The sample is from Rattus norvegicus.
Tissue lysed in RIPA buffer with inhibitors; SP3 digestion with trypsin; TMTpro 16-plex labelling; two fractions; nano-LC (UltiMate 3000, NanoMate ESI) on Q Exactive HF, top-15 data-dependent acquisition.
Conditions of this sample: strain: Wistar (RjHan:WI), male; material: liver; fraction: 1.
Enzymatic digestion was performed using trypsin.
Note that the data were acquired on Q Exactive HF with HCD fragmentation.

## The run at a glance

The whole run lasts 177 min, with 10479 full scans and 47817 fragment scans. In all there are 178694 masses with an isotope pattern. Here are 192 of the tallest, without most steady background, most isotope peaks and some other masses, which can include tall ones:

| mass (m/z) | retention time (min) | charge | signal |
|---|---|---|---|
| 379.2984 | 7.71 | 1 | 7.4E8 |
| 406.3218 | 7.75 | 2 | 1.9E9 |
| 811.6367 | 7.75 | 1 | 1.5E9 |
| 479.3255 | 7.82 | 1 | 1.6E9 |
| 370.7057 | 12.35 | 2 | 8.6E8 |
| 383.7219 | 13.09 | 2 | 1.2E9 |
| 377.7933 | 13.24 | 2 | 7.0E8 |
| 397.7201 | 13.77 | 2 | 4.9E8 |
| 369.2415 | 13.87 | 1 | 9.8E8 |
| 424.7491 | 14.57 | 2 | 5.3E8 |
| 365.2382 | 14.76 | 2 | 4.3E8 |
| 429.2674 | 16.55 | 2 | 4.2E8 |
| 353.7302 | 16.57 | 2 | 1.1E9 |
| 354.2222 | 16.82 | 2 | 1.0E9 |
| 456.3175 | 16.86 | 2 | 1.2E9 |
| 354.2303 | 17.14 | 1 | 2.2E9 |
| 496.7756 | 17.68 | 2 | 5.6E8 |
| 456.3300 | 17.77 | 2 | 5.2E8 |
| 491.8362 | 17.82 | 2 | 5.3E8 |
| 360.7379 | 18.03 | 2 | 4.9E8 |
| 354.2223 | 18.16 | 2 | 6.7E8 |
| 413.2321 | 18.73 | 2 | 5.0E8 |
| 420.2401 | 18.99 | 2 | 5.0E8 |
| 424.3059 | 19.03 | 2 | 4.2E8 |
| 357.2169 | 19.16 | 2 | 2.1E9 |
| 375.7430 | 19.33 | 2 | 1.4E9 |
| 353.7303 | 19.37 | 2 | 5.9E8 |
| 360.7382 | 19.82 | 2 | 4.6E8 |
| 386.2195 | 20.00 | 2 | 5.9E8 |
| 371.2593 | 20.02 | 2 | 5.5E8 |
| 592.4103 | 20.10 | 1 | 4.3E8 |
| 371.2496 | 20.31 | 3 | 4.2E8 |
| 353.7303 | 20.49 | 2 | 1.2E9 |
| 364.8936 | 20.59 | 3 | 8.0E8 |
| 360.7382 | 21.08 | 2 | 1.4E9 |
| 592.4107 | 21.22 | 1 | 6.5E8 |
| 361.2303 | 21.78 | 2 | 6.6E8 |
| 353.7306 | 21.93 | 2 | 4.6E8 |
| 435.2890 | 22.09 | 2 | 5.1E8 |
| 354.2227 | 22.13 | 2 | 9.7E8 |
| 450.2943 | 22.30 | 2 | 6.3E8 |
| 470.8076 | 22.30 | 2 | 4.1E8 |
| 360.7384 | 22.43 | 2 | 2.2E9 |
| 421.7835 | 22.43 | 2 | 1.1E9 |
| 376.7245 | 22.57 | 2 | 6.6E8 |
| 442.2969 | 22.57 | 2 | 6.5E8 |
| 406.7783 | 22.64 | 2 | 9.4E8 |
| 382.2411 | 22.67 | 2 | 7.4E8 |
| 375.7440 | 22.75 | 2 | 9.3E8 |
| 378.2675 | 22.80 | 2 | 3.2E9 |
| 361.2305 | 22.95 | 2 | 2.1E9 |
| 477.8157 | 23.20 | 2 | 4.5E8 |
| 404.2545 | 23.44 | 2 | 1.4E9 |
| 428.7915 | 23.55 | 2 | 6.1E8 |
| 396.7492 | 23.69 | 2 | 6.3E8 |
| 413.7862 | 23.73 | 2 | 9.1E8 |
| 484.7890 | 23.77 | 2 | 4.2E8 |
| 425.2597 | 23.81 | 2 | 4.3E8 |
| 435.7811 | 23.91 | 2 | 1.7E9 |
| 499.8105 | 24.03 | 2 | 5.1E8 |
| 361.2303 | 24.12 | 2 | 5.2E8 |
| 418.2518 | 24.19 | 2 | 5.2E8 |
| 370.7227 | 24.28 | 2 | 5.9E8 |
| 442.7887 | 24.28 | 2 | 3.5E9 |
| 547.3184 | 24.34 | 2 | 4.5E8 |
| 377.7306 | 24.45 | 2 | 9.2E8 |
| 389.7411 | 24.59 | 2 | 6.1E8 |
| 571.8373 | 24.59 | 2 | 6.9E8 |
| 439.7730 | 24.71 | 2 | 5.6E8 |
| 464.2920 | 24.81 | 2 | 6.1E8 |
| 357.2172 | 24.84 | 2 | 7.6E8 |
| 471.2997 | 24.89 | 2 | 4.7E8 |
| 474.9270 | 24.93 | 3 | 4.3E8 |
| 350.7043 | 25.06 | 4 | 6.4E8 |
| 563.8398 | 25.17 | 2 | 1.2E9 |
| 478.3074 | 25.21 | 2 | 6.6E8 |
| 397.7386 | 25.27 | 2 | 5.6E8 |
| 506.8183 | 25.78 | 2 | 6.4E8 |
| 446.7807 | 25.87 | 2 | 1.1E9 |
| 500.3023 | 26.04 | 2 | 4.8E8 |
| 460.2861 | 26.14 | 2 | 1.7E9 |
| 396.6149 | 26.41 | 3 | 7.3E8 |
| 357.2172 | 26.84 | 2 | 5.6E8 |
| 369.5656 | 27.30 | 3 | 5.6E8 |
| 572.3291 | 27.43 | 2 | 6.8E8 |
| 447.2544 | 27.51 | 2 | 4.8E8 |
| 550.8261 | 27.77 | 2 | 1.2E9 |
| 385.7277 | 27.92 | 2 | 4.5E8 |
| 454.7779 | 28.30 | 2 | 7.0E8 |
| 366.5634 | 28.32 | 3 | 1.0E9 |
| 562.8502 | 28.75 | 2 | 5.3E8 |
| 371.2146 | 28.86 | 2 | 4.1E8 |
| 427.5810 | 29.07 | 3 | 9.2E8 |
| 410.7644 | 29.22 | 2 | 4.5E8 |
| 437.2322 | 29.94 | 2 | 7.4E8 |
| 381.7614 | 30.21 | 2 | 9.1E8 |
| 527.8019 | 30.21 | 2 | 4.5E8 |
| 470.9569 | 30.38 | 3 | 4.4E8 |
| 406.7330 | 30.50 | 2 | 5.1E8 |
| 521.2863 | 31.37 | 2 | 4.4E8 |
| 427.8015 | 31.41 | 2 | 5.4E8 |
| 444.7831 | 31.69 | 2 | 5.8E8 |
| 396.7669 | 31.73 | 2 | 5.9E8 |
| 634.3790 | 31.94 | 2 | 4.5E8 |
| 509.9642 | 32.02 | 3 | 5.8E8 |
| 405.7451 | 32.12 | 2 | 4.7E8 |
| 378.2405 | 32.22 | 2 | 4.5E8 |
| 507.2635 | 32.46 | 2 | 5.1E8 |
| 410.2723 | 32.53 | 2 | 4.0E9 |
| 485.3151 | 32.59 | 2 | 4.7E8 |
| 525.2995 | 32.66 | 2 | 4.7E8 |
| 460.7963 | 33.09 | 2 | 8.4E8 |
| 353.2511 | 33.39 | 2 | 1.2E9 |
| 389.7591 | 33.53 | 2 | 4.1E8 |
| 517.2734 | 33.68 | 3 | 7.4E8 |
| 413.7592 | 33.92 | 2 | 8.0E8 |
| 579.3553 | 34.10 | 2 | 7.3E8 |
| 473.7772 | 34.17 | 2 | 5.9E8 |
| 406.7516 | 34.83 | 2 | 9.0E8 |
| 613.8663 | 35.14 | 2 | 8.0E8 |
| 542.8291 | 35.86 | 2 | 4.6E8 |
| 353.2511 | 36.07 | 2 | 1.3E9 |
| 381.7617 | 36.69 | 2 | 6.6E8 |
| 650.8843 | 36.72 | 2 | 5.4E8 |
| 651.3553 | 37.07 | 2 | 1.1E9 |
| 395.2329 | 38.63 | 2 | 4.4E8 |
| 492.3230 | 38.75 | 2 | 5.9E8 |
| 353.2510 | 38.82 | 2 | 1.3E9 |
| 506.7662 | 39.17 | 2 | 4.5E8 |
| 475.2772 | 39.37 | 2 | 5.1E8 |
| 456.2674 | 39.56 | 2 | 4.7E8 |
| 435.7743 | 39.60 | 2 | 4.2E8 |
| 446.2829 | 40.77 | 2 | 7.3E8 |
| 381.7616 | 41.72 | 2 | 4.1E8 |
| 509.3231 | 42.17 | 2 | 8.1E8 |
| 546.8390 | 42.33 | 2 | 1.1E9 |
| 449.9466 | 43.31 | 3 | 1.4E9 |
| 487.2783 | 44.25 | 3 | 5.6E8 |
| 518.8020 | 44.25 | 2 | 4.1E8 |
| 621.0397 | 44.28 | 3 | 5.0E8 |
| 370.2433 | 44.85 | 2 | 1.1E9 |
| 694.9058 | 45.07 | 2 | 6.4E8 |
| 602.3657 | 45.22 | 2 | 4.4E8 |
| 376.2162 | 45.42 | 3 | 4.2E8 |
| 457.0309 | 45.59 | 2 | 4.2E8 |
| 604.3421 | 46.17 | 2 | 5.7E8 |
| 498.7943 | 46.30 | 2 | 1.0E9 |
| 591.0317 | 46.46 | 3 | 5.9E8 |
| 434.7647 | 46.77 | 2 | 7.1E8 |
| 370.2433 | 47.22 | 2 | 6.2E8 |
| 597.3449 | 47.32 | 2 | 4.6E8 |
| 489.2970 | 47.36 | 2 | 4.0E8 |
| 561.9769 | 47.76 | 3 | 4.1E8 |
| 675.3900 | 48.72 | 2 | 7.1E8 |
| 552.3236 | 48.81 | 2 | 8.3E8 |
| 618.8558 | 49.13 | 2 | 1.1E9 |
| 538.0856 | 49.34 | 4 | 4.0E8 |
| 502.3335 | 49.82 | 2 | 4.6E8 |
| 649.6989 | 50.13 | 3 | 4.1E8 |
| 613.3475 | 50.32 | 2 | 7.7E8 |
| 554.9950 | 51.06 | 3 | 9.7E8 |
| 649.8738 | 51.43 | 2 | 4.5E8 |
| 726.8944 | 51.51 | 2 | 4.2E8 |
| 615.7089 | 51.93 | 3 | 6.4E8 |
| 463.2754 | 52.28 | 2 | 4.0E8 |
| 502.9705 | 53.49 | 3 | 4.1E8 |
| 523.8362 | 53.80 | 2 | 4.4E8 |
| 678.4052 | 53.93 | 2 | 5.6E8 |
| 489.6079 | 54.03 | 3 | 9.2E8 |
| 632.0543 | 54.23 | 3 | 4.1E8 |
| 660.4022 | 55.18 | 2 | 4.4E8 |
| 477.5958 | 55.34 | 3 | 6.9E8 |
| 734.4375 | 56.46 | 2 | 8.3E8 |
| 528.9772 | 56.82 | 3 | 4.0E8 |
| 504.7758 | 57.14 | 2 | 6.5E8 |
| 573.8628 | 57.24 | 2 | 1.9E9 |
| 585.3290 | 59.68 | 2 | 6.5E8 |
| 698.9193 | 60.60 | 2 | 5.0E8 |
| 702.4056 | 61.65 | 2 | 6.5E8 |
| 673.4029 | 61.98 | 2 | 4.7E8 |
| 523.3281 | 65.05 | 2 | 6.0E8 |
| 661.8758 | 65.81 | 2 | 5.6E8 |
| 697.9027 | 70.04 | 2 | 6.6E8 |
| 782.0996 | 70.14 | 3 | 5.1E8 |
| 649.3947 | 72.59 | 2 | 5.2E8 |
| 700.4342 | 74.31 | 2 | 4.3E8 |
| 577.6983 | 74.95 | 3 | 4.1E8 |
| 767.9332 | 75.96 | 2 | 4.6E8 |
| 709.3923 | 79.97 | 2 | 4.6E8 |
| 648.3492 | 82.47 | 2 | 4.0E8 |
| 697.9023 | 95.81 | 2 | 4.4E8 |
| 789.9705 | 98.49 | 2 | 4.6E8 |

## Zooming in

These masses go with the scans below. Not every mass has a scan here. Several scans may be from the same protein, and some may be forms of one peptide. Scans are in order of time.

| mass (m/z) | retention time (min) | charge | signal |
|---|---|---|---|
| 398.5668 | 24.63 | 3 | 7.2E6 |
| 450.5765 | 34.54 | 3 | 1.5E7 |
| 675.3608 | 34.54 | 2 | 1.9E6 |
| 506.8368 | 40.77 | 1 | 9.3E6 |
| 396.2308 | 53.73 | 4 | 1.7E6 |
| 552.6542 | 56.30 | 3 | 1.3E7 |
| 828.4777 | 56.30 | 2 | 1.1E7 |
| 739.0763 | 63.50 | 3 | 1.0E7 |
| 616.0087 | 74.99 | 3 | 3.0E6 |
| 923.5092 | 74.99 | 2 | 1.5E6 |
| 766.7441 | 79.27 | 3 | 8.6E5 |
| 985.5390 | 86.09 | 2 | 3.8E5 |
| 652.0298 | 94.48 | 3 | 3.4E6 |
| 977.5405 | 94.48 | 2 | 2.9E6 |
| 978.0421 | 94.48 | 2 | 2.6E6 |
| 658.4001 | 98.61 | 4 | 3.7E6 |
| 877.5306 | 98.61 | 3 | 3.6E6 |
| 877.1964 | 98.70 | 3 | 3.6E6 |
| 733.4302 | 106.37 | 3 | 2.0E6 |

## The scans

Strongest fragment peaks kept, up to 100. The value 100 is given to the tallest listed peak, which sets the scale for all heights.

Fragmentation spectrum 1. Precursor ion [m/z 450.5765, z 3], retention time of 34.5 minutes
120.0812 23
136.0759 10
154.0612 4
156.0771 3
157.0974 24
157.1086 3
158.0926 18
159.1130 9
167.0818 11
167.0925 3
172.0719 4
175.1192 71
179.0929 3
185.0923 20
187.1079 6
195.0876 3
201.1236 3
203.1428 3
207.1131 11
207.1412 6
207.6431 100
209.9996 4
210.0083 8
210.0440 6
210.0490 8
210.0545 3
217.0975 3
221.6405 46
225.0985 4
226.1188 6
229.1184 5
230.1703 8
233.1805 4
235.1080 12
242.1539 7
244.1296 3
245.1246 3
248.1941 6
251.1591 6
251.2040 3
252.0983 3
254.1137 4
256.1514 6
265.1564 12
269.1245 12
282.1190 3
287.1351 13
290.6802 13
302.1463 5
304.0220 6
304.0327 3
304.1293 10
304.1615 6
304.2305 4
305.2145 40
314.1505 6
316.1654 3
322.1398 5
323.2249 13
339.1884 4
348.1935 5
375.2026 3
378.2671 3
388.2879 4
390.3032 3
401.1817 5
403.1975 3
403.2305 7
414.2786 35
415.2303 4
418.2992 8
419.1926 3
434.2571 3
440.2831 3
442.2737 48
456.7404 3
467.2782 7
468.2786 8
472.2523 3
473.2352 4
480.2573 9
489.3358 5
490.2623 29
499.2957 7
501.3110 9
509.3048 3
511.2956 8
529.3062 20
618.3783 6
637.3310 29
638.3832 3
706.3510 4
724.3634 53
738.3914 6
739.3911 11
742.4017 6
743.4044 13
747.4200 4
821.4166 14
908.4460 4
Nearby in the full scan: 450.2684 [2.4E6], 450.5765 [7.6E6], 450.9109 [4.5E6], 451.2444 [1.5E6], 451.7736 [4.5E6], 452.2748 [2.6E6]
Proposed peptide: (tmtpro)-HSPSFSVER
How sure: secure, 99%
Source protein: Peroxisomal acyl-coenzyme A oxidase 2 (Acox2, P97562)
Fragment annotation: 175.1192 -> y1; 304.1615 -> y2; 403.2305 -> y3; 490.2623 -> y4; 637.3310 -> y5; 724.3634 -> y6; 821.4166 -> y7; 908.4460 -> y8; 442.2737 -> b1; 221.6405 -> b1++; 529.3062 -> b2; 265.1564 -> b2++; 157.1086 -> y1-H2O; 158.0926 -> y1-NH3; 287.1351 -> y2-NH3; 472.2523 -> y4-H2O; 473.2352 -> y4-NH3; 706.3510 -> y6-H2O; 511.2956 -> b2-H2O; 256.1514 -> b2-H2O++; 348.1935 -> b4-H2O++; 414.2786 -> a1; 501.3110 -> a2; 157.0974 -> int(SP-CO); 159.1130 -> int(SV-CO); 167.0818 -> int(SP-H2O); 185.0923 -> int(SP); 187.1079 -> int(SV); 201.1236 -> int(VE-CO); 207.1131 -> int(SF-CO); 217.0975 -> int(SF-H2O); 229.1184 -> int(VE); 235.1080 -> int(SF); 304.1293 -> int(SFS-H2O); 322.1398 -> int(SFS); 419.1926 -> int(SPSF); 120.0812 -> immonium F; 305.2145 -> whole tag

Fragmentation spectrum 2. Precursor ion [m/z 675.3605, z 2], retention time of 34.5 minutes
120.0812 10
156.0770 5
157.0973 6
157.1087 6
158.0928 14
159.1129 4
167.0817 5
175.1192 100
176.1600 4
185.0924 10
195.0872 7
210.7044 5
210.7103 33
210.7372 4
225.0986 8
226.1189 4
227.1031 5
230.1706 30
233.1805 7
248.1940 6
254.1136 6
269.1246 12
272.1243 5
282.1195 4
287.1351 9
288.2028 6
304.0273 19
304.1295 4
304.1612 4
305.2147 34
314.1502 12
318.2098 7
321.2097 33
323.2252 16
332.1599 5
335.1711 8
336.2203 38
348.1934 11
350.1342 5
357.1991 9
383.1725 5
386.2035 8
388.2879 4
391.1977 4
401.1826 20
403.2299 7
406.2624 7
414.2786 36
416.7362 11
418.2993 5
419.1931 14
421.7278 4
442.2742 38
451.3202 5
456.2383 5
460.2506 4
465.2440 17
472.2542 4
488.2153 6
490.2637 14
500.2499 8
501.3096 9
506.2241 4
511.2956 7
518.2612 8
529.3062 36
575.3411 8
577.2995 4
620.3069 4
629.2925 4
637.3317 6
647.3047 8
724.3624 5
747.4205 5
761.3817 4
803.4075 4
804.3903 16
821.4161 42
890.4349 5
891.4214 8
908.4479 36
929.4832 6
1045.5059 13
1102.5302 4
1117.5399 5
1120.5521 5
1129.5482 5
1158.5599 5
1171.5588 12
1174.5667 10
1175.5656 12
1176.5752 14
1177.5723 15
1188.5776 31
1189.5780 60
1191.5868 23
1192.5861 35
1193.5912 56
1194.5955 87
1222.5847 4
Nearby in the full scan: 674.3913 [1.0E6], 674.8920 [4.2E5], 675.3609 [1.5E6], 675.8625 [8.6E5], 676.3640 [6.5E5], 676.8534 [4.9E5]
The same neutral mass as scan 1, in a different charge state and at about the same time. Shared peaks include that scan's y1, y2, y3, y4, y5, y6, y7 and y8.
Proposed peptide: (tmtpro)-HSPSFSVER
How sure: secure, 99%
Source protein: Peroxisomal acyl-coenzyme A oxidase 2 (Acox2, P97562)
Fragment annotation: 175.1192 -> y1; 304.1612 -> y2; 403.2299 -> y3; 490.2637 -> y4; 637.3317 -> y5; 724.3624 -> y6; 821.4161 -> y7; 908.4479 -> y8; 442.2742 -> b1; 529.3062 -> b2; 357.1991 -> b4++; 157.1087 -> y1-H2O; 158.0928 -> y1-NH3; 287.1351 -> y2-NH3; 386.2035 -> y3-NH3; 472.2542 -> y4-H2O; 620.3069 -> y5-NH3; 803.4075 -> y7-H2O; 804.3903 -> y7-NH3; 890.4349 -> y8-H2O; 891.4214 -> y8-NH3; 511.2956 -> b2-H2O; 348.1934 -> b4-H2O++; 421.7278 -> b5-H2O++; 929.4832 -> b6-H2O; 465.2440 -> b6-H2O++; 414.2786 -> a1; 501.3096 -> a2; 254.1136 -> int(SPS-H2O); 272.1243 -> int(SPS); 314.1502 -> int(PSF-H2O); 332.1599 -> int(PSF); 419.1931 -> int(SPSF); 518.2612 -> int(PSFSV); 647.3047 -> int(PSFSVE); 120.0812 -> immonium F; 305.2147 -> whole tag

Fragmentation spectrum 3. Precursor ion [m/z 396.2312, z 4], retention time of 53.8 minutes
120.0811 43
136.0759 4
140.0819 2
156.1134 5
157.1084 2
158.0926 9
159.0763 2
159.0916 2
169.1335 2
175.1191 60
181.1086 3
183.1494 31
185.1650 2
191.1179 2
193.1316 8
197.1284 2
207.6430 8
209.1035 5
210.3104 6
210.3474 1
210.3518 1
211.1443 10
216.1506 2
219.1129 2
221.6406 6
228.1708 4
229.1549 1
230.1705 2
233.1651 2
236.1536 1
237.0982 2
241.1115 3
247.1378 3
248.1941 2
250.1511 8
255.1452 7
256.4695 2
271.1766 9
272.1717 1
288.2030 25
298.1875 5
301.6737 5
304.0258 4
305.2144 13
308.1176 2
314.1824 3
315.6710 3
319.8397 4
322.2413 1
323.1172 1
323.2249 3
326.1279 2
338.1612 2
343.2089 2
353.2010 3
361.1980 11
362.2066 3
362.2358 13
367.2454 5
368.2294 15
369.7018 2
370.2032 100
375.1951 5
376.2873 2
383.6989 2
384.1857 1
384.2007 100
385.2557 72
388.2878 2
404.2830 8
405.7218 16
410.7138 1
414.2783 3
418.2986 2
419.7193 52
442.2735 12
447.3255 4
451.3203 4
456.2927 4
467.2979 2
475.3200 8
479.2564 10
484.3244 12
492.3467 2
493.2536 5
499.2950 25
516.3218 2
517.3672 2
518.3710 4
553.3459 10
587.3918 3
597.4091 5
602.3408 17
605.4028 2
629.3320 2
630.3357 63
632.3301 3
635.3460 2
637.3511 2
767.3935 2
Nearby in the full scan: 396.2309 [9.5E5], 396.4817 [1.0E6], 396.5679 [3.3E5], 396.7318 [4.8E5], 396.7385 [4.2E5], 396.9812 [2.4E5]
Proposed peptide: (tmtpro)-HGMHAFIVPIR
How sure: secure, 99%
Source protein: Peroxisomal acyl-coenzyme A oxidase 2 (Acox2, P97562)
Fragment annotation: 175.1191 -> y1; 288.2030 -> y2; 385.2557 -> y3; 193.1316 -> y3++; 484.3244 -> y4; 597.4091 -> y5; 442.2735 -> b1; 221.6406 -> b1++; 499.2950 -> b2; 250.1511 -> b2++; 630.3357 -> b3; 315.6710 -> b3++; 767.3935 -> b4; 384.2007 -> b4++; 256.4695 -> b4+++; 419.7193 -> b5++; 493.2536 -> b6++; 157.1084 -> y1-H2O; 158.0926 -> y1-NH3; 271.1766 -> y2-NH3; 367.2454 -> y3-H2O; 368.2294 -> y3-NH3; 467.2979 -> y4-NH3; 375.1951 -> b4-H2O++; 410.7138 -> b5-H2O++; 414.2783 -> a1; 602.3408 -> a3; 169.1335 -> int(VP-CO); 181.1086 -> int(HA-CO); 183.1494 -> int(PI-CO); 191.1179 -> int(AF-CO); 197.1284 -> int(VP); 209.1035 -> int(HA); 211.1443 -> int(PI); 219.1129 -> int(AF); 326.1279 -> int(GMH); 120.0811 -> immonium F; 305.2144 -> whole tag

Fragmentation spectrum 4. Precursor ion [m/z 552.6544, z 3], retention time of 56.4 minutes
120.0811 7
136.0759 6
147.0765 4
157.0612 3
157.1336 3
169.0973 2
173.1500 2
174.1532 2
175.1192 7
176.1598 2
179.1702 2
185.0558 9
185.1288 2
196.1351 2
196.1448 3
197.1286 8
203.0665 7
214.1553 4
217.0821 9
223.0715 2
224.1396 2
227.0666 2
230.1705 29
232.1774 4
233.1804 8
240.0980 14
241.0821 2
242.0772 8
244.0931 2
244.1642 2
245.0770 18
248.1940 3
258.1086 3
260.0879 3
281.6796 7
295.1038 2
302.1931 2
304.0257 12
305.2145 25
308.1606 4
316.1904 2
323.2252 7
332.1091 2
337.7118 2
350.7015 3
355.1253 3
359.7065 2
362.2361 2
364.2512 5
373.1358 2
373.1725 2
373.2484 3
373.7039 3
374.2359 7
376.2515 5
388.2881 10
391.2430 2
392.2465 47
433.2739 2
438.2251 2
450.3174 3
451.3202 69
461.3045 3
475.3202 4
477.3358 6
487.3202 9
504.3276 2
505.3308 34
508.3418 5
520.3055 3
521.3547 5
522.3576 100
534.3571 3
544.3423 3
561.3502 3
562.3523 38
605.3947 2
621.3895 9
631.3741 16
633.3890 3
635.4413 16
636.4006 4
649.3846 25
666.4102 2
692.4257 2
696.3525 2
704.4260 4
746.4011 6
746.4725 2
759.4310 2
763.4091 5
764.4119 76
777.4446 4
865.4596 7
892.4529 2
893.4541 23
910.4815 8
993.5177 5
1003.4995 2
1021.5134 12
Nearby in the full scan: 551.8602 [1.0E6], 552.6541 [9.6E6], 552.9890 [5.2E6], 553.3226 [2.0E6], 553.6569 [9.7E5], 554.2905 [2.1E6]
Proposed peptide: (tmtpro)-SLGSDEQIAK(tmtpro)
How sure: secure, 99%
Source protein: Peroxisomal acyl-coenzyme A oxidase 2 (Acox2, P97562)
Fragment annotation: 451.3202 -> y1; 522.3576 -> y2; 635.4413 -> y3; 392.2465 -> b1; 505.3308 -> b2; 562.3523 -> b3; 649.3846 -> b4; 764.4119 -> b5; 893.4541 -> b6; 1021.5134 -> b7; 746.4725 -> y4-NH3; 487.3202 -> b2-H2O; 544.3423 -> b3-H2O; 631.3741 -> b4-H2O; 746.4011 -> b5-H2O; 1003.4995 -> b7-H2O; 364.2512 -> a1; 477.3358 -> a2; 534.3571 -> a3; 621.3895 -> a4; 865.4596 -> a6; 993.5177 -> a7; 157.1336 -> int(IA-CO); 185.0558 -> int(SD-H2O); 185.1288 -> int(IA); 203.0665 -> int(SD); 217.0821 -> int(DE-CO); 227.0666 -> int(DE-H2O); 240.0980 -> int(EQ-H2O); 242.0772 -> int(GSD-H2O); 245.0770 -> int(DE); 258.1086 -> int(EQ); 260.0879 -> int(GSD); 332.1091 -> int(SDE); 355.1253 -> int(DEQ-H2O); 373.1358 -> int(DEQ); 373.1725 -> int(LGSD); 305.2145 -> whole tag

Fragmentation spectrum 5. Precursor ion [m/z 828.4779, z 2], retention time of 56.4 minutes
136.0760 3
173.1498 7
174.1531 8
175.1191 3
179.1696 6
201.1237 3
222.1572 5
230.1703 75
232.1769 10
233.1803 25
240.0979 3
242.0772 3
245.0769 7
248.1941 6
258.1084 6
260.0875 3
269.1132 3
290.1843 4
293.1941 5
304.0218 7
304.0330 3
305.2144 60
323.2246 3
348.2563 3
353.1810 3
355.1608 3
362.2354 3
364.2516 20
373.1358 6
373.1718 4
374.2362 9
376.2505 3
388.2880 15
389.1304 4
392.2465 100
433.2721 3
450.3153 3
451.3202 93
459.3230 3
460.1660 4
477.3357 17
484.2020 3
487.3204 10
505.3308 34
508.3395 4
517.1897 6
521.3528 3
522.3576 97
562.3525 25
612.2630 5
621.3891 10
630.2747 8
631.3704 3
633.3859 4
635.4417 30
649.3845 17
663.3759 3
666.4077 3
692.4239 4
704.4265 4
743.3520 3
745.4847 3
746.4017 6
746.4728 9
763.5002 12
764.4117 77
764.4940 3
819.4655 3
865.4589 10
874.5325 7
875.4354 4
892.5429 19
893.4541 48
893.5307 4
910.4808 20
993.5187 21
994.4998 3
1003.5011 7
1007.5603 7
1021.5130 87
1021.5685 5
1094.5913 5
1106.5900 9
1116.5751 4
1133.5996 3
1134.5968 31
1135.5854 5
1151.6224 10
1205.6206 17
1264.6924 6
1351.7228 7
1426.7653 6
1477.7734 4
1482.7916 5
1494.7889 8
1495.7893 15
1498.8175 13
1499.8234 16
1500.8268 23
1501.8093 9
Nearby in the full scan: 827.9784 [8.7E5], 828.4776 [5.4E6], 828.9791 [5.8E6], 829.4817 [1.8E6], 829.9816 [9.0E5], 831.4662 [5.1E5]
The same neutral mass as scan 4, in a different charge state and at about the same time. Shared peaks include that scan's b3, b4, b5, b6, b7, y1, y2 and y3.
Proposed peptide: (tmtpro)-SLGSDEQIAK(tmtpro)
How sure: secure, 99%
Source protein: Peroxisomal acyl-coenzyme A oxidase 2 (Acox2, P97562)
Fragment annotation: 451.3202 -> y1; 522.3576 -> y2; 635.4417 -> y3; 763.5002 -> y4; 892.5429 -> y5; 1151.6224 -> y8; 392.2465 -> b1; 505.3308 -> b2; 562.3525 -> b3; 649.3845 -> b4; 764.4117 -> b5; 893.4541 -> b6; 1021.5130 -> b7; 1134.5968 -> b8; 745.4847 -> y4-H2O; 746.4728 -> y4-NH3; 874.5325 -> y5-H2O; 487.3204 -> b2-H2O; 631.3704 -> b4-H2O; 746.4017 -> b5-H2O; 875.4354 -> b6-H2O; 1003.5011 -> b7-H2O; 364.2516 -> a1; 477.3357 -> a2; 621.3891 -> a4; 865.4589 -> a6; 993.5187 -> a7; 819.4655 -> precursor-H2O++; 240.0979 -> int(EQ-H2O); 242.0772 -> int(GSD-H2O); 245.0769 -> int(DE); 258.1084 -> int(EQ); 260.0875 -> int(GSD); 373.1358 -> int(DEQ); 373.1718 -> int(LGSD); 389.1304 -> int(GSDE); 460.1660 -> int(SDEQ); 305.2144 -> whole tag

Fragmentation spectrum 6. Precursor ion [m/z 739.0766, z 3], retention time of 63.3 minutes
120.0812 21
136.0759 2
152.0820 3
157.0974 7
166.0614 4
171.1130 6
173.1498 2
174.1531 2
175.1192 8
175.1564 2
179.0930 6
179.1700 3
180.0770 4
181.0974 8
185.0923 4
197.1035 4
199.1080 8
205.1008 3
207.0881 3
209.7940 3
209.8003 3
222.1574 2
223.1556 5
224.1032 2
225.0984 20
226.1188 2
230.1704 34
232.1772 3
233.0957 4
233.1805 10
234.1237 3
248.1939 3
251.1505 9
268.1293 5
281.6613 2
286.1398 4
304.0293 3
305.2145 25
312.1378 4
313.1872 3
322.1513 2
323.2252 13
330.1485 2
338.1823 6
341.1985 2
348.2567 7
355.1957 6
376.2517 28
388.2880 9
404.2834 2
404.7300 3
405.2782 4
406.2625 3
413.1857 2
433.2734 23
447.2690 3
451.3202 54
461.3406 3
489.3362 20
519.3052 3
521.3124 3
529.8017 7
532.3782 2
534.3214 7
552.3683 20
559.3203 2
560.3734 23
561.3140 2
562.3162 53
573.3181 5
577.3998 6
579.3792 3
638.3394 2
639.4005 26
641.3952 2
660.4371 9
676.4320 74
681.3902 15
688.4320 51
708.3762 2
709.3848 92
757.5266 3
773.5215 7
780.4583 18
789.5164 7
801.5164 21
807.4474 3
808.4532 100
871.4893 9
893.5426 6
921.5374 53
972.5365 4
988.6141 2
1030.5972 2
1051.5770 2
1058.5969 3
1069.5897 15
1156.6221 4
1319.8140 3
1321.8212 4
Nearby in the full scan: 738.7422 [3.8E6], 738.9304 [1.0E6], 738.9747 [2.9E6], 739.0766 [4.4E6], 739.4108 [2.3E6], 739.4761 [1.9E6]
Proposed peptide: (tmtpro)-QEFVIHSPTMTSTK(tmtpro) isolated at M+1
How sure: secure, 99%
Source protein: a variant or close relative of Peroxisomal acyl-coenzyme A oxidase 2 (Acox2, P97562)
Fragment annotation: 451.3202 -> y1; 552.3683 -> y2; 639.4005 -> y3; 871.4893 -> y5; 972.5365 -> y6; 1069.5897 -> y7; 1156.6221 -> y8; 433.2734 -> b1; 562.3162 -> b2; 709.3848 -> b3; 808.4532 -> b4; 921.5374 -> b5; 1058.5969 -> b6; 529.8017 -> b6++; 573.3181 -> b7++; 1051.5770 -> y7-H2O; 638.3394 -> y9-H2O++; 405.2782 -> a1; 534.3214 -> a2; 681.3902 -> a3; 780.4583 -> a4; 893.5426 -> a5; 1030.5972 -> a6; 157.0974 -> int(SP-CO); 171.1130 -> int(PT-CO); 181.0974 -> int(PT-H2O); 185.0923 -> int(SP); 197.1035 -> int(HS-CO); 199.1080 -> int(PT); 205.1008 -> int(TM-CO); 207.0881 -> int(HS-H2O); 223.1556 -> int(IH-CO); 225.0984 -> int(HS); 233.0957 -> int(TM); 251.1505 -> int(IH); 268.1293 -> int(SPT-H2O); 286.1398 -> int(SPT); 312.1378 -> int(PTM-H2O); 322.1513 -> int(HSP); 330.1485 -> int(PTM); 338.1823 -> int(IHS); 120.0812 -> immonium F; 305.2145 -> whole tag

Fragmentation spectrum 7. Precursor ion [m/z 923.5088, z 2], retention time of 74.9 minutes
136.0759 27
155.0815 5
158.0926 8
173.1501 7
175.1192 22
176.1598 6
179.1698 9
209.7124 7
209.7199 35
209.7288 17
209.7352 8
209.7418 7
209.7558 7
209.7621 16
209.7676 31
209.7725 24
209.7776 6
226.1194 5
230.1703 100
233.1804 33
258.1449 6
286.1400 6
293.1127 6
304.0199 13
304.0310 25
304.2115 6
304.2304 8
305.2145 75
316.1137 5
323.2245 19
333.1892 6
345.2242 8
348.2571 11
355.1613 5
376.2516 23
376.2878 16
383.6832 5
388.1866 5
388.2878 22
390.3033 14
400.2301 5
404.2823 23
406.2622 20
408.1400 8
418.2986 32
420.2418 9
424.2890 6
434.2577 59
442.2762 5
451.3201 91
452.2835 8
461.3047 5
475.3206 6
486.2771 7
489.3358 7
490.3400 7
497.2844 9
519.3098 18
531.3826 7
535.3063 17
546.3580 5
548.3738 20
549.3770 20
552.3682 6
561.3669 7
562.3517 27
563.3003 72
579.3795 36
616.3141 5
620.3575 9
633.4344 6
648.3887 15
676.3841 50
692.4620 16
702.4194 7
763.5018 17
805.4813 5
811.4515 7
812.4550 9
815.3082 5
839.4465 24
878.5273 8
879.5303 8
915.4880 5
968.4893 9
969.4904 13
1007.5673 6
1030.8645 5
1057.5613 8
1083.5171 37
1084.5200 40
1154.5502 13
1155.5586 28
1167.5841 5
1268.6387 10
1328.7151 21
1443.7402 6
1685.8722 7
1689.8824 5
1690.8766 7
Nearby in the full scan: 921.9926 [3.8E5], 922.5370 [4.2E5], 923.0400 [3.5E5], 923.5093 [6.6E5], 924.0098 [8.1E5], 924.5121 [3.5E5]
Proposed peptide: (tmtpro)-EELYEDAIQK(tmtpro)
How sure: secure, 99%
Source protein: Peroxisomal acyl-coenzyme A oxidase 2 (Acox2, P97562)
Fragment annotation: 451.3201 -> y1; 579.3795 -> y2; 692.4620 -> y3; 763.5018 -> y4; 878.5273 -> y5; 1007.5673 -> y6; 434.2577 -> b1; 563.3003 -> b2; 676.3841 -> b3; 839.4465 -> b4; 968.4893 -> b5; 1083.5171 -> b6; 1154.5502 -> b7; 561.3669 -> y2-H2O; 562.3517 -> y2-NH3; 406.2622 -> a1; 535.3063 -> a2; 648.3887 -> a3; 811.4515 -> a4; 316.1137 -> int(EDA); 408.1400 -> int(YED); 136.0759 -> immonium Y; 305.2145 -> whole tag; 879.5303 -> y5 isotope; 1084.5200 -> b6 isotope

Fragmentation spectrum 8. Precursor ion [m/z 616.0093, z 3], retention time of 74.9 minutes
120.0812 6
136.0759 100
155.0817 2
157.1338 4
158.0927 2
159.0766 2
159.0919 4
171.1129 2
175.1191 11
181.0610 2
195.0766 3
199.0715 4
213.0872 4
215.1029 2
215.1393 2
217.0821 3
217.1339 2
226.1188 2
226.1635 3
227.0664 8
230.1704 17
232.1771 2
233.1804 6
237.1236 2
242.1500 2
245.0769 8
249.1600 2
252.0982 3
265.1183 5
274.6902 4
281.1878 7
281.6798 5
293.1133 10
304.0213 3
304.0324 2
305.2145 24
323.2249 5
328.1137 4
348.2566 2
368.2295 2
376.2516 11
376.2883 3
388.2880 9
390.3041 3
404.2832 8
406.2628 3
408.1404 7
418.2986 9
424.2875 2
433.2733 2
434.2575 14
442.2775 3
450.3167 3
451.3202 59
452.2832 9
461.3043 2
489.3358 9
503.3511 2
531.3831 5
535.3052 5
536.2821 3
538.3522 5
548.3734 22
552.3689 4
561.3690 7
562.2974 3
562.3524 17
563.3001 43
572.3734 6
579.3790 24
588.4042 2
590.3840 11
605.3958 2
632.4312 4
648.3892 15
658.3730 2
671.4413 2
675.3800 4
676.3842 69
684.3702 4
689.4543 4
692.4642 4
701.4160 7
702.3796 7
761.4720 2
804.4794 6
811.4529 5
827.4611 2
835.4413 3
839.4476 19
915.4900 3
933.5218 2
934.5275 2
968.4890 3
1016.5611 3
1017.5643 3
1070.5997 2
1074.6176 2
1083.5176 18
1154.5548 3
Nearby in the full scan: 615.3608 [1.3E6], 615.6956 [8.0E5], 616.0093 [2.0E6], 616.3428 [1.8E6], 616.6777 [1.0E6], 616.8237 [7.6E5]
The same neutral mass as scan 7, in a different charge state and at about the same time. The peaks in common include that scan's b3, b4, b5, b6, b7, y1, y2 and y3.
Proposed peptide: (tmtpro)-EELYEDAIQK(tmtpro)
How sure: secure, 99%
Source protein: Peroxisomal acyl-coenzyme A oxidase 2 (Acox2, P97562)
Fragment annotation: 451.3202 -> y1; 226.1635 -> y1++; 579.3790 -> y2; 692.4642 -> y3; 434.2575 -> b1; 563.3001 -> b2; 676.3842 -> b3; 839.4476 -> b4; 968.4890 -> b5; 1083.5176 -> b6; 1154.5548 -> b7; 561.3690 -> y2-H2O; 562.3524 -> y2-NH3; 281.6798 -> y2-NH3++; 658.3730 -> b3-H2O; 406.2628 -> a1; 535.3052 -> a2; 648.3892 -> a3; 811.4529 -> a4; 217.0821 -> int(ED-CO); 227.0664 -> int(ED-H2O); 242.1500 -> int(IQ); 245.0769 -> int(ED); 265.1183 -> int(YE-CO); 293.1133 -> int(YE); 408.1404 -> int(YED); 136.0759 -> immonium Y; 305.2145 -> whole tag

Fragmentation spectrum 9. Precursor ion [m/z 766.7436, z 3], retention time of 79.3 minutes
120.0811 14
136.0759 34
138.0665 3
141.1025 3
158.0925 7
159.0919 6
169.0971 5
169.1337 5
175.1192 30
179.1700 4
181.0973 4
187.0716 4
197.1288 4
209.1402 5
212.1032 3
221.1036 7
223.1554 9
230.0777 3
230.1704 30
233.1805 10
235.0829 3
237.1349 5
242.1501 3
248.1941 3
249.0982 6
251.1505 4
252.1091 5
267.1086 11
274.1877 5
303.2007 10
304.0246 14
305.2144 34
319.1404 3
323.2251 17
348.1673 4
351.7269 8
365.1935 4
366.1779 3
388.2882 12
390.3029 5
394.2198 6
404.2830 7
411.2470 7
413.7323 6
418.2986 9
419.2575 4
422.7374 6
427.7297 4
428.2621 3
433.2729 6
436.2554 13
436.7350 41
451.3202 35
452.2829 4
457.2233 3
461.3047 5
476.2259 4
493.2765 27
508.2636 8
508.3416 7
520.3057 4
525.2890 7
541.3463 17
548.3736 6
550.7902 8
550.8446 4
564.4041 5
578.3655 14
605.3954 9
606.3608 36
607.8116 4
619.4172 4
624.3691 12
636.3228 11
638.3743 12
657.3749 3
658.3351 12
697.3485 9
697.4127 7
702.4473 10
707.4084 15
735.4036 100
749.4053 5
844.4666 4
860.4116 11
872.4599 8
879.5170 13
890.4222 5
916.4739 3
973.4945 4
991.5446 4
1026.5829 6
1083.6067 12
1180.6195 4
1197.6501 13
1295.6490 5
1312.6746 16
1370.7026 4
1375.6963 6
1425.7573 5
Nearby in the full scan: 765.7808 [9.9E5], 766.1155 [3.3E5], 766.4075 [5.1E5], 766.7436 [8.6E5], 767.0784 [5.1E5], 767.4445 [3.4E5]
Proposed peptide: (tmtpro)-MGLEHIDNGFLQLNHVR isolated at M+1
How sure: secure, 99%
Source protein: Peroxisomal acyl-coenzyme A oxidase 2 (Acox2, P97562)
Fragment annotation: 175.1192 -> y1; 274.1877 -> y2; 411.2470 -> y3; 525.2890 -> y4; 638.3743 -> y5; 879.5170 -> y7; 1026.5829 -> y8; 1083.6067 -> y9; 1197.6501 -> y10; 1312.6746 -> y11; 1425.7573 -> y12; 436.2554 -> b1; 493.2765 -> b2; 606.3608 -> b3; 735.4036 -> b4; 872.4599 -> b5; 436.7350 -> b5++; 550.7902 -> b7++; 607.8116 -> b8++; 636.3228 -> b9++; 158.0925 -> y1-NH3; 394.2198 -> y3-NH3; 508.2636 -> y4-NH3; 749.4053 -> y6-NH3; 1180.6195 -> y10-NH3; 1295.6490 -> y11-NH3; 427.7297 -> b5-H2O++; 578.3655 -> a3; 707.4084 -> a4; 844.4666 -> a5; 209.1402 -> int(HV-CO); 223.1554 -> int(HI-CO); 230.0777 -> int(DN); 237.1349 -> int(HV); 242.1501 -> int(LQ); 249.0982 -> int(EH-H2O); 251.1505 -> int(HI); 252.1091 -> int(NH); 267.1086 -> int(EH); 319.1404 -> int(NGF); 365.1935 -> int(LNH); 366.1779 -> int(HID); 120.0811 -> immonium F; 305.2144 -> whole tag

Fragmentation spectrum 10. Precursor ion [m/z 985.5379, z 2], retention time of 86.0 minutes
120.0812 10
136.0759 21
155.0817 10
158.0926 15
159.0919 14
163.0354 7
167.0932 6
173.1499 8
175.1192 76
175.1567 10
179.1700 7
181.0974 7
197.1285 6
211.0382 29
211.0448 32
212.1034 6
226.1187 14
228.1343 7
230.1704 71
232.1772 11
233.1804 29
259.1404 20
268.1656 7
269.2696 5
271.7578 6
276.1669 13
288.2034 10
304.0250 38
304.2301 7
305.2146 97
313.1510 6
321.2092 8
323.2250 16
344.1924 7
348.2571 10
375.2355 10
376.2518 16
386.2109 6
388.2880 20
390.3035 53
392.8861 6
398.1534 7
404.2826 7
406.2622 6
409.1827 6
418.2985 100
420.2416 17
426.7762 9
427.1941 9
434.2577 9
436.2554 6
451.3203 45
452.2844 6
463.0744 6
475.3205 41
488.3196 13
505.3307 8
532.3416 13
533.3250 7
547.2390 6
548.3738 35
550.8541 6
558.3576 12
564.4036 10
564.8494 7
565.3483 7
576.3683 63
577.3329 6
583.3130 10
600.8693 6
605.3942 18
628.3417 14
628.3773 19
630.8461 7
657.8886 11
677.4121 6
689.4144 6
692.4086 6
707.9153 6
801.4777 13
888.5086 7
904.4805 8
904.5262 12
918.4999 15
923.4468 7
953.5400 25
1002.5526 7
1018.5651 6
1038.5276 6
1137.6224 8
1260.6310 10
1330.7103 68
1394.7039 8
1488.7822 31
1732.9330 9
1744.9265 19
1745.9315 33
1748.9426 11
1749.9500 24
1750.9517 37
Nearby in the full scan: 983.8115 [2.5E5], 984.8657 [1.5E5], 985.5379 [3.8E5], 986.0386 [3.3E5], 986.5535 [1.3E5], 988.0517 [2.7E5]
Proposed peptide: (tmtpro)-LGTPQSNYLGM(ox)LVTR
How sure: secure, 99%
Source protein: Peroxisomal acyl-coenzyme A oxidase 2 (Acox2, P97562)
Fragment annotation: 175.1192 -> y1; 276.1669 -> y2; 375.2355 -> y3; 488.3196 -> y4; 1394.7039 -> y12; 418.2985 -> b1; 475.3205 -> b2; 576.3683 -> b3; 801.4777 -> b5; 888.5086 -> b6; 1002.5526 -> b7; 158.0926 -> y1-NH3; 259.1404 -> y2-NH3; 628.3773 -> y6-CH4SO; 904.5262 -> y8-CH4SO; 1018.5651 -> y9-CH4SO; 1330.7103 -> y12-CH4SO; 1488.7822 -> y14-CH4SO; 558.3576 -> b3-H2O; 390.3035 -> a1; 548.3738 -> a3; 953.5400 -> precursor-CH4SO++; 313.1510 -> int(PQS); 427.1941 -> int(PQSN); 136.0759 -> immonium Y; 305.2146 -> whole tag

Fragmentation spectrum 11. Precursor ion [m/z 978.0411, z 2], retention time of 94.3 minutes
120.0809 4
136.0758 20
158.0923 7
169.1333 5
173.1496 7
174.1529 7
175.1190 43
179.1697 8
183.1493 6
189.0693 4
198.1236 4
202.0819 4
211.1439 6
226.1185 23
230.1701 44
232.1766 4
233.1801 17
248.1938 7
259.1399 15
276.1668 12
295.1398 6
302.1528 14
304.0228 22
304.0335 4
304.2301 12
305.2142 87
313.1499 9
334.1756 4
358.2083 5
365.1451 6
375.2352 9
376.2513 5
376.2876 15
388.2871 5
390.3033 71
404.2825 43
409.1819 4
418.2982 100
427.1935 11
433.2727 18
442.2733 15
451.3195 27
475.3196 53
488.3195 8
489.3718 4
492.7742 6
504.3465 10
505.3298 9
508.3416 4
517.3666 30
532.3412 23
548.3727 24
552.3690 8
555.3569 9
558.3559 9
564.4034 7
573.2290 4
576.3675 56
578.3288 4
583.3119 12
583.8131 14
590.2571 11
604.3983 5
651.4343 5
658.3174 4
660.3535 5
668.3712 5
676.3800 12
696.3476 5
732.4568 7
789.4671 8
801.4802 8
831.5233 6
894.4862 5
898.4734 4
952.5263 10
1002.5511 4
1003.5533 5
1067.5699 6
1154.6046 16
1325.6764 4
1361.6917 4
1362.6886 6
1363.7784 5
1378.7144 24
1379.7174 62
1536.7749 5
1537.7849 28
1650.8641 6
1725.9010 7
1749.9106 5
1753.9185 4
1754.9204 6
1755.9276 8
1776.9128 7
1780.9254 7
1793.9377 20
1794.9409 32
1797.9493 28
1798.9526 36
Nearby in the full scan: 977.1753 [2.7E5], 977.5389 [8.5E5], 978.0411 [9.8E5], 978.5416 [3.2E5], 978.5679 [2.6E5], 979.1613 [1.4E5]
Proposed peptide: (tmtpro)-LGTPQSNYLGMLVTR isolated at M+1
How sure: secure, 99%
Source protein: Peroxisomal acyl-coenzyme A oxidase 2 (Acox2, P97562)
Fragment annotation: 175.1190 -> y1; 276.1668 -> y2; 375.2352 -> y3; 488.3195 -> y4; 676.3800 -> y6; 789.4671 -> y7; 952.5263 -> y8; 1378.7144 -> y12; 1536.7749 -> y14; 418.2982 -> b1; 475.3196 -> b2; 576.3675 -> b3; 801.4802 -> b5; 1002.5511 -> b7; 158.0923 -> y1-NH3; 259.1399 -> y2-NH3; 358.2083 -> y3-NH3; 1361.6917 -> y12-NH3; 558.3559 -> b3-H2O; 390.3033 -> a1; 548.3727 -> a3; 295.1398 -> int(PQS-H2O); 302.1528 -> int(LGM); 313.1499 -> int(PQS); 334.1756 -> int(YLG); 365.1451 -> int(SNY); 427.1935 -> int(PQSN); 590.2571 -> int(PQSNY); 136.0758 -> immonium Y; 305.2142 -> whole tag; 1003.5533 -> b7 isotope; 1362.6886 -> y12-NH3 isotope; 1379.7174 -> y12 isotope; 1537.7849 -> y14 isotope

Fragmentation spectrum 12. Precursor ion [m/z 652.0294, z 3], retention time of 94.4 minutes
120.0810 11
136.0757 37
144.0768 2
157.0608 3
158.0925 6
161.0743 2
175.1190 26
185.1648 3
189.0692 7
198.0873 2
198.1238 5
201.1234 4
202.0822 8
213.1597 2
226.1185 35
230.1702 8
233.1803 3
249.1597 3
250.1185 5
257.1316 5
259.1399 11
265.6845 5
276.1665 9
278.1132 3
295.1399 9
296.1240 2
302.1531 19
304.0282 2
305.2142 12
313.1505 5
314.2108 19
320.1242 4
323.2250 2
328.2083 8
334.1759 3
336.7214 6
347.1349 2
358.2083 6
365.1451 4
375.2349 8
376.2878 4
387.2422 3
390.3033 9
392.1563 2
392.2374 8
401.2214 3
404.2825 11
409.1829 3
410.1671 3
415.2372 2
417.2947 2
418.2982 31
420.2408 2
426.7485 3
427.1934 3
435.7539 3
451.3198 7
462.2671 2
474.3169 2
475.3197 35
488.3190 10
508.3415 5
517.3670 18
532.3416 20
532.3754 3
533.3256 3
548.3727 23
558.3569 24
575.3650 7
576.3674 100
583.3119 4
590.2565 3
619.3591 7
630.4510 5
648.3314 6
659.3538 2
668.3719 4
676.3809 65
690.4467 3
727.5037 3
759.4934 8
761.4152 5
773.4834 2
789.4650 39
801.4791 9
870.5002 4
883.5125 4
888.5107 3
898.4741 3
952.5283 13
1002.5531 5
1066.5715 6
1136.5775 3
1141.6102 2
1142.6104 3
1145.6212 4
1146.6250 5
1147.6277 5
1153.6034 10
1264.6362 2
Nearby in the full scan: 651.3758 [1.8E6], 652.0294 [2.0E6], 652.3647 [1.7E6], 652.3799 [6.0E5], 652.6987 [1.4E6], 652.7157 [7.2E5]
Against scan 10, the neutral mass is about 15.99 Da lighter. The peaks in common include scan 10's b3, b5, b6, b7, y1, y2, y3 and y4.
Proposed peptide: (tmtpro)-LGTPQSNYLGMLVTR
How sure: secure, 99%
Source protein: Peroxisomal acyl-coenzyme A oxidase 2 (Acox2, P97562)
Fragment annotation: 175.1190 -> y1; 276.1665 -> y2; 375.2349 -> y3; 488.3190 -> y4; 619.3591 -> y5; 676.3809 -> y6; 789.4650 -> y7; 952.5283 -> y8; 1066.5715 -> y9; 1153.6034 -> y10; 418.2982 -> b1; 475.3197 -> b2; 576.3674 -> b3; 801.4791 -> b5; 888.5107 -> b6; 1002.5531 -> b7; 158.0925 -> y1-NH3; 259.1399 -> y2-NH3; 358.2083 -> y3-NH3; 659.3538 -> y6-NH3; 1136.5775 -> y10-NH3; 1264.6362 -> y11-NH3; 558.3569 -> b3-H2O; 870.5002 -> b6-H2O; 390.3033 -> a1; 548.3727 -> a3; 773.4834 -> a5; 161.0743 -> int(GM-CO); 185.1648 -> int(LV-CO); 189.0692 -> int(GM); 198.1238 -> int(PQ-CO); 201.1234 -> int(VT); 202.0822 -> int(SN); 213.1597 -> int(LV); 226.1185 -> int(PQ); 250.1185 -> int(NY-CO); 278.1132 -> int(NY); 295.1399 -> int(PQS-H2O); 302.1531 -> int(LGM); 313.1505 -> int(PQS); 334.1759 -> int(YLG); 347.1349 -> int(SNY-H2O); 365.1451 -> int(SNY); 401.2214 -> int(GMLV); 415.2372 -> int(LGML); 427.1934 -> int(PQSN); 590.2565 -> int(PQSNY); 136.0757 -> immonium Y; 305.2142 -> whole tag
Likely also present: (tmtpro)-LVLEVAQHLGESTVR (3+, m/z 652.38): 462.2671 -> y4; 517.3670 -> b2; 630.4510 -> b3; 648.3314 -> y6; 759.4934 -> b4; 761.4152 -> y7; 898.4741 -> y8

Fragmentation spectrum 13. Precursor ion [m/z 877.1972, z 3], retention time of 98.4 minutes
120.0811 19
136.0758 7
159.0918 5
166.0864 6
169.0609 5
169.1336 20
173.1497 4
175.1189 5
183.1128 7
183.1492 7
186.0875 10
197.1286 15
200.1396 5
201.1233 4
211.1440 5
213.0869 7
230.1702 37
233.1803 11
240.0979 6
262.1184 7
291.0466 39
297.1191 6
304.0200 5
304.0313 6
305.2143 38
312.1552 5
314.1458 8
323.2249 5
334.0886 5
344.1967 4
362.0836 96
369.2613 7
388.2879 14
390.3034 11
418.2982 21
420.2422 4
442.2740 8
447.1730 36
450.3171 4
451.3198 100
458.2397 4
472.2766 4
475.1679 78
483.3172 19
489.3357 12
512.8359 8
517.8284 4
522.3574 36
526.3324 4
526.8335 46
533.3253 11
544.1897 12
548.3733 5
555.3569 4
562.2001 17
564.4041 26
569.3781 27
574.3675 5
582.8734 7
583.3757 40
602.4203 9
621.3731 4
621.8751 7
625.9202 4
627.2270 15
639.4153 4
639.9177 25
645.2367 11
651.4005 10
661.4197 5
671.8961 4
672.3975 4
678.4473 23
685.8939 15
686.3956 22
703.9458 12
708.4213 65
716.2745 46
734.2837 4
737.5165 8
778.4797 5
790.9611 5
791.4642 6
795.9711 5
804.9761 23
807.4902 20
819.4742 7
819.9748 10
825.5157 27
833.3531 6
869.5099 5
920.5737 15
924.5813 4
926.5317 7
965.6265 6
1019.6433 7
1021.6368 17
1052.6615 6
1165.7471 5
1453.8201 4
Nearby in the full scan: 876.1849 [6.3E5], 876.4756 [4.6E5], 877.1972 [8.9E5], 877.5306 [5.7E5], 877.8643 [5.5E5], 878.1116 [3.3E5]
Proposed peptide: (tmtpro)-K(tmtpro)VESIIQSDPVFNLK(tmtpro)
How sure: secure, 99%
Source protein: Peroxisomal acyl-coenzyme A oxidase 2 (Acox2, P97562)
Fragment annotation: 451.3198 -> y1; 564.4041 -> y2; 678.4473 -> y3; 825.5157 -> y4; 924.5813 -> y5; 1021.6368 -> y6; 737.5165 -> b1; 369.2613 -> b1++; 965.6265 -> b3; 483.3172 -> b3++; 1052.6615 -> b4; 526.8335 -> b4++; 1165.7471 -> b5; 583.3757 -> b5++; 639.9177 -> b6++; 703.9458 -> b7++; 804.9761 -> b9++; 661.4197 -> y3-NH3; 517.8284 -> b4-H2O++; 574.3675 -> b5-H2O++; 795.9711 -> b9-H2O++; 312.1552 -> int(DPV); 344.1967 -> int(PVF); 458.2397 -> int(PVFN); 120.0811 -> immonium F; 305.2143 -> whole tag

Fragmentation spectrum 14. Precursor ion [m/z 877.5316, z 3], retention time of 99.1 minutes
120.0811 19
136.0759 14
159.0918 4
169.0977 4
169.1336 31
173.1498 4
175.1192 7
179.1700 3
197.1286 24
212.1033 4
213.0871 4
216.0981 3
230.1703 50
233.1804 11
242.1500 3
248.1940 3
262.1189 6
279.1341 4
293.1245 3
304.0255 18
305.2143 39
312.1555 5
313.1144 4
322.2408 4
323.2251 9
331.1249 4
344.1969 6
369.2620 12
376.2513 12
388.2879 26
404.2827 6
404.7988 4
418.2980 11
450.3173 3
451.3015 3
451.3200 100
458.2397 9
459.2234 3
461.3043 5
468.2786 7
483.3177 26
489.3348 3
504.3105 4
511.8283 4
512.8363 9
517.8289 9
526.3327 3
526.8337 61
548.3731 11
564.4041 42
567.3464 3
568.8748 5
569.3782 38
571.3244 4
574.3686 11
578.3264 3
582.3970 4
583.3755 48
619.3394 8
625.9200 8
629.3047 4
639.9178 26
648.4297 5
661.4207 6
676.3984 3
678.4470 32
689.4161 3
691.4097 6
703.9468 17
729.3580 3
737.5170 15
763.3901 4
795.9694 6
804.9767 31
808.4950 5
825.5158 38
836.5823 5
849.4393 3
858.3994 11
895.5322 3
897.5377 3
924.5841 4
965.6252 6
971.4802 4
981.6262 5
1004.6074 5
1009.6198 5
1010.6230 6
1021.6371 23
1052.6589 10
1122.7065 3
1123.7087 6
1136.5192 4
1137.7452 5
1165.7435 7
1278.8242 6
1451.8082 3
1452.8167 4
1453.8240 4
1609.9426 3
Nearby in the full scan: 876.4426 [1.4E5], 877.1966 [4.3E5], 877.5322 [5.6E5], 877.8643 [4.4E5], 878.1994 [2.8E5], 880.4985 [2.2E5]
Proposed peptide: (tmtpro)-K(tmtpro)VESIIQSDPVFNLK(tmtpro) isolated at M+1
How sure: secure, 99%
Source protein: Peroxisomal acyl-coenzyme A oxidase 2 (Acox2, P97562)
Fragment annotation: 451.3200 -> y1; 564.4041 -> y2; 678.4470 -> y3; 825.5158 -> y4; 924.5841 -> y5; 1021.6371 -> y6; 737.5170 -> b1; 369.2620 -> b1++; 836.5823 -> b2; 965.6252 -> b3; 483.3177 -> b3++; 1052.6589 -> b4; 526.8337 -> b4++; 1165.7435 -> b5; 583.3755 -> b5++; 1278.8242 -> b6; 639.9178 -> b6++; 703.9468 -> b7++; 804.9767 -> b9++; 661.4207 -> y3-NH3; 808.4950 -> y4-NH3; 1004.6074 -> y6-NH3; 517.8289 -> b4-H2O++; 574.3686 -> b5-H2O++; 795.9694 -> b9-H2O++; 1137.7452 -> a5; 169.1336 -> int(PV-CO); 197.1286 -> int(PV); 213.0871 -> int(DP); 216.0981 -> int(QS); 242.1500 -> int(IQ); 262.1189 -> int(FN); 312.1555 -> int(DPV); 313.1144 -> int(QSD-H2O); 331.1249 -> int(QSD); 344.1969 -> int(PVF); 458.2397 -> int(PVFN); 459.2234 -> int(DPVF); 571.3244 -> int(PVFNL); 120.0811 -> immonium F; 305.2143 -> whole tag

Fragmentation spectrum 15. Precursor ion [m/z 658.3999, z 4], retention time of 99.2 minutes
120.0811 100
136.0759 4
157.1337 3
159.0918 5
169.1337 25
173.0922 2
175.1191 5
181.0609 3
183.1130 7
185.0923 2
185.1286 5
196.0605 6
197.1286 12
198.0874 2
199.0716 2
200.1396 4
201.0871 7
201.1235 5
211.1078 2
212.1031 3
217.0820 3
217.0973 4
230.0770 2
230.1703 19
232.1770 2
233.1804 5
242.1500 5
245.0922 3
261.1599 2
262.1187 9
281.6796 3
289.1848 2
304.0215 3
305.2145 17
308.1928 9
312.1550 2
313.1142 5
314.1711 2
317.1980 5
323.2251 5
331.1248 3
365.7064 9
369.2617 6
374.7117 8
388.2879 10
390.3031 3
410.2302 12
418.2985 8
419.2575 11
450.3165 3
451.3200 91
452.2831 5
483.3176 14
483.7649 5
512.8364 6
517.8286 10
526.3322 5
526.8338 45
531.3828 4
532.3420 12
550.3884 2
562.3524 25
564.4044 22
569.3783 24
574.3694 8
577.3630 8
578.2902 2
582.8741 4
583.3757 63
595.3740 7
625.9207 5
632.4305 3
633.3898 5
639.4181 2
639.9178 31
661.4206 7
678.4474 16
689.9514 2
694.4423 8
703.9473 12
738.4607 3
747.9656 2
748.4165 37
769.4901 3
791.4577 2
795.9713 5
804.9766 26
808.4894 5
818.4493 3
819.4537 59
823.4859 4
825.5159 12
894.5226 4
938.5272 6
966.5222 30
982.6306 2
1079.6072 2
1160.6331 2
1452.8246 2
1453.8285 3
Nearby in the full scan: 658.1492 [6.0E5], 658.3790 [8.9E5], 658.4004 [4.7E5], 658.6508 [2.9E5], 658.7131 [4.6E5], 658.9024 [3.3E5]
Proposed peptide: (tmtpro)-K(tmtpro)VESIIQSDPVFNLK(tmtpro) isolated at M+1
How sure: secure, 99%
Source protein: Peroxisomal acyl-coenzyme A oxidase 2 (Acox2, P97562)
Fragment annotation: 451.3200 -> y1; 564.4044 -> y2; 678.4474 -> y3; 825.5159 -> y4; 369.2617 -> b1++; 483.3176 -> b3++; 526.8338 -> b4++; 583.3757 -> b5++; 639.9178 -> b6++; 703.9473 -> b7++; 804.9766 -> b9++; 661.4206 -> y3-NH3; 808.4894 -> y4-NH3; 938.5272 -> y14-NH3++; 517.8286 -> b4-H2O++; 574.3694 -> b5-H2O++; 738.4607 -> b8-H2O++; 795.9713 -> b9-H2O++; 894.5226 -> b11-NH3++; 169.1337 -> int(PV-CO); 183.1130 -> int(SI-H2O); 197.1286 -> int(PV); 199.0716 -> int(ES-H2O); 201.1235 -> int(SI); 217.0820 -> int(ES); 242.1500 -> int(IQ); 262.1187 -> int(FN); 312.1550 -> int(DPV); 313.1142 -> int(QSD-H2O); 331.1248 -> int(QSD); 120.0811 -> immonium F; 305.2145 -> whole tag

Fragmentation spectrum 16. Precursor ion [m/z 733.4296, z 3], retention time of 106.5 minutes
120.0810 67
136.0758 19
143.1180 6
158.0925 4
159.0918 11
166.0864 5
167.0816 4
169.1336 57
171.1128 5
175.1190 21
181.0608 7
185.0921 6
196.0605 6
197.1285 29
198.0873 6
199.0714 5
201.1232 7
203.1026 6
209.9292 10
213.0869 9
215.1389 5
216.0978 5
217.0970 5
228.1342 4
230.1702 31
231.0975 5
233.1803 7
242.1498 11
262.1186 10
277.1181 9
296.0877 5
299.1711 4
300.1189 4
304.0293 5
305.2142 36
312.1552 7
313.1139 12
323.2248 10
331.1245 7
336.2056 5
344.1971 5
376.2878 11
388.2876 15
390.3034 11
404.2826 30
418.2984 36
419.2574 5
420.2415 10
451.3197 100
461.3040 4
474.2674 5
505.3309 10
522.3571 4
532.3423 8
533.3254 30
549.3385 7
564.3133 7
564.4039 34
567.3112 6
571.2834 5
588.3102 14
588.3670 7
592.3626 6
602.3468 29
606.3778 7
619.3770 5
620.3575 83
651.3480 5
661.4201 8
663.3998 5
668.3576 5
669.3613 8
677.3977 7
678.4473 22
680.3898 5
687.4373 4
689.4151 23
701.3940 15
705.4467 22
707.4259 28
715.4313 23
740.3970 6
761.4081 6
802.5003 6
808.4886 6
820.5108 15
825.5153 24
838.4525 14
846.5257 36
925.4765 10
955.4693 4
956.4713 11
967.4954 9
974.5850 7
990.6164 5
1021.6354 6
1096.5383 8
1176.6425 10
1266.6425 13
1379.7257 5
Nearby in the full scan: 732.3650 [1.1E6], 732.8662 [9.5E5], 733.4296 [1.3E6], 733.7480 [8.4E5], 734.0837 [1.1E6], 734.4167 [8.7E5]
Proposed peptide: (tmtpro)-VESIIQSDPVFNLK(tmtpro) isolated at M+1
How sure: secure, 99%
Source protein: Peroxisomal acyl-coenzyme A oxidase 2 (Acox2, P97562)
Fragment annotation: 451.3197 -> y1; 564.4039 -> y2; 678.4473 -> y3; 825.5153 -> y4; 1021.6354 -> y6; 404.2826 -> b1; 533.3254 -> b2; 620.3575 -> b3; 846.5257 -> b5; 974.5850 -> b6; 1176.6425 -> b8; 661.4201 -> y3-NH3; 808.4886 -> y4-NH3; 602.3468 -> b3-H2O; 715.4313 -> b4-H2O; 376.2878 -> a1; 505.3309 -> a2; 592.3626 -> a3; 169.1336 -> int(PV-CO); 185.0921 -> int(DP-CO); 197.1285 -> int(PV); 198.0873 -> int(QS-H2O); 201.1232 -> int(SI); 213.0869 -> int(DP); 216.0978 -> int(QS); 228.1342 -> int(NL); 242.1498 -> int(IQ); 262.1186 -> int(FN); 300.1189 -> int(SDP); 312.1552 -> int(DPV); 313.1139 -> int(QSD-H2O); 331.1245 -> int(QSD); 344.1971 -> int(PVF); 474.2674 -> int(VFNL); 120.0810 -> immonium F; 305.2142 -> whole tag

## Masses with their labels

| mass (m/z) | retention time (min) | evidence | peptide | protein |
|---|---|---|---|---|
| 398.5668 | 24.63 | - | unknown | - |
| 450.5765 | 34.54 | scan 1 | (tmtpro)-HSPSFSVER | Acox2 |
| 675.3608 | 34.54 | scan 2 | (tmtpro)-HSPSFSVER | Acox2 |
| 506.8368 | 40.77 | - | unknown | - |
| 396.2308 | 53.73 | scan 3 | (tmtpro)-HGMHAFIVPIR | Acox2 |
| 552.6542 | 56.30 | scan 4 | (tmtpro)-SLGSDEQIAK(tmtpro) | Acox2 |
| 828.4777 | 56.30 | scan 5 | (tmtpro)-SLGSDEQIAK(tmtpro) | Acox2 |
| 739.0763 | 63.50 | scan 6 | (tmtpro)-QEFVIHSPTMTSTK(tmtpro) isolated at M+1 | a variant or close relative of Acox2 |
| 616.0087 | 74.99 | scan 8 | (tmtpro)-EELYEDAIQK(tmtpro) | Acox2 |
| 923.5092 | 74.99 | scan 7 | (tmtpro)-EELYEDAIQK(tmtpro) | Acox2 |
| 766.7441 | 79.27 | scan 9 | (tmtpro)-MGLEHIDNGFLQLNHVR isolated at M+1 | Acox2 |
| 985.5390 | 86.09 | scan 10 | (tmtpro)-LGTPQSNYLGM(ox)LVTR | Acox2 |
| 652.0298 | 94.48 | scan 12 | (tmtpro)-LGTPQSNYLGMLVTR | Acox2 |
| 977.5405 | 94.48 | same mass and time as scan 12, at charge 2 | (tmtpro)-LGTPQSNYLGMLVTR | Acox2 |
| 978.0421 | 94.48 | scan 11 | (tmtpro)-LGTPQSNYLGMLVTR isolated at M+1 | Acox2 |
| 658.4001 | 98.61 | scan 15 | (tmtpro)-K(tmtpro)VESIIQSDPVFNLK(tmtpro) isolated at M+1 | Acox2 |
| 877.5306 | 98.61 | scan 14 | (tmtpro)-K(tmtpro)VESIIQSDPVFNLK(tmtpro) isolated at M+1 | Acox2 |
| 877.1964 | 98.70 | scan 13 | (tmtpro)-K(tmtpro)VESIIQSDPVFNLK(tmtpro) | Acox2 |
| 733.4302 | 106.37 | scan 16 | (tmtpro)-VESIIQSDPVFNLK(tmtpro) isolated at M+1 | Acox2 |

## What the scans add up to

- Scans 1, 2, 3, 4, 5, 6, 7, 8, 9, 10, 11, 12, 13, 14, 15 and 16: 9 peptides of Peroxisomal acyl-coenzyme A oxidase 2 (Acox2, P97562) or of its close relatives.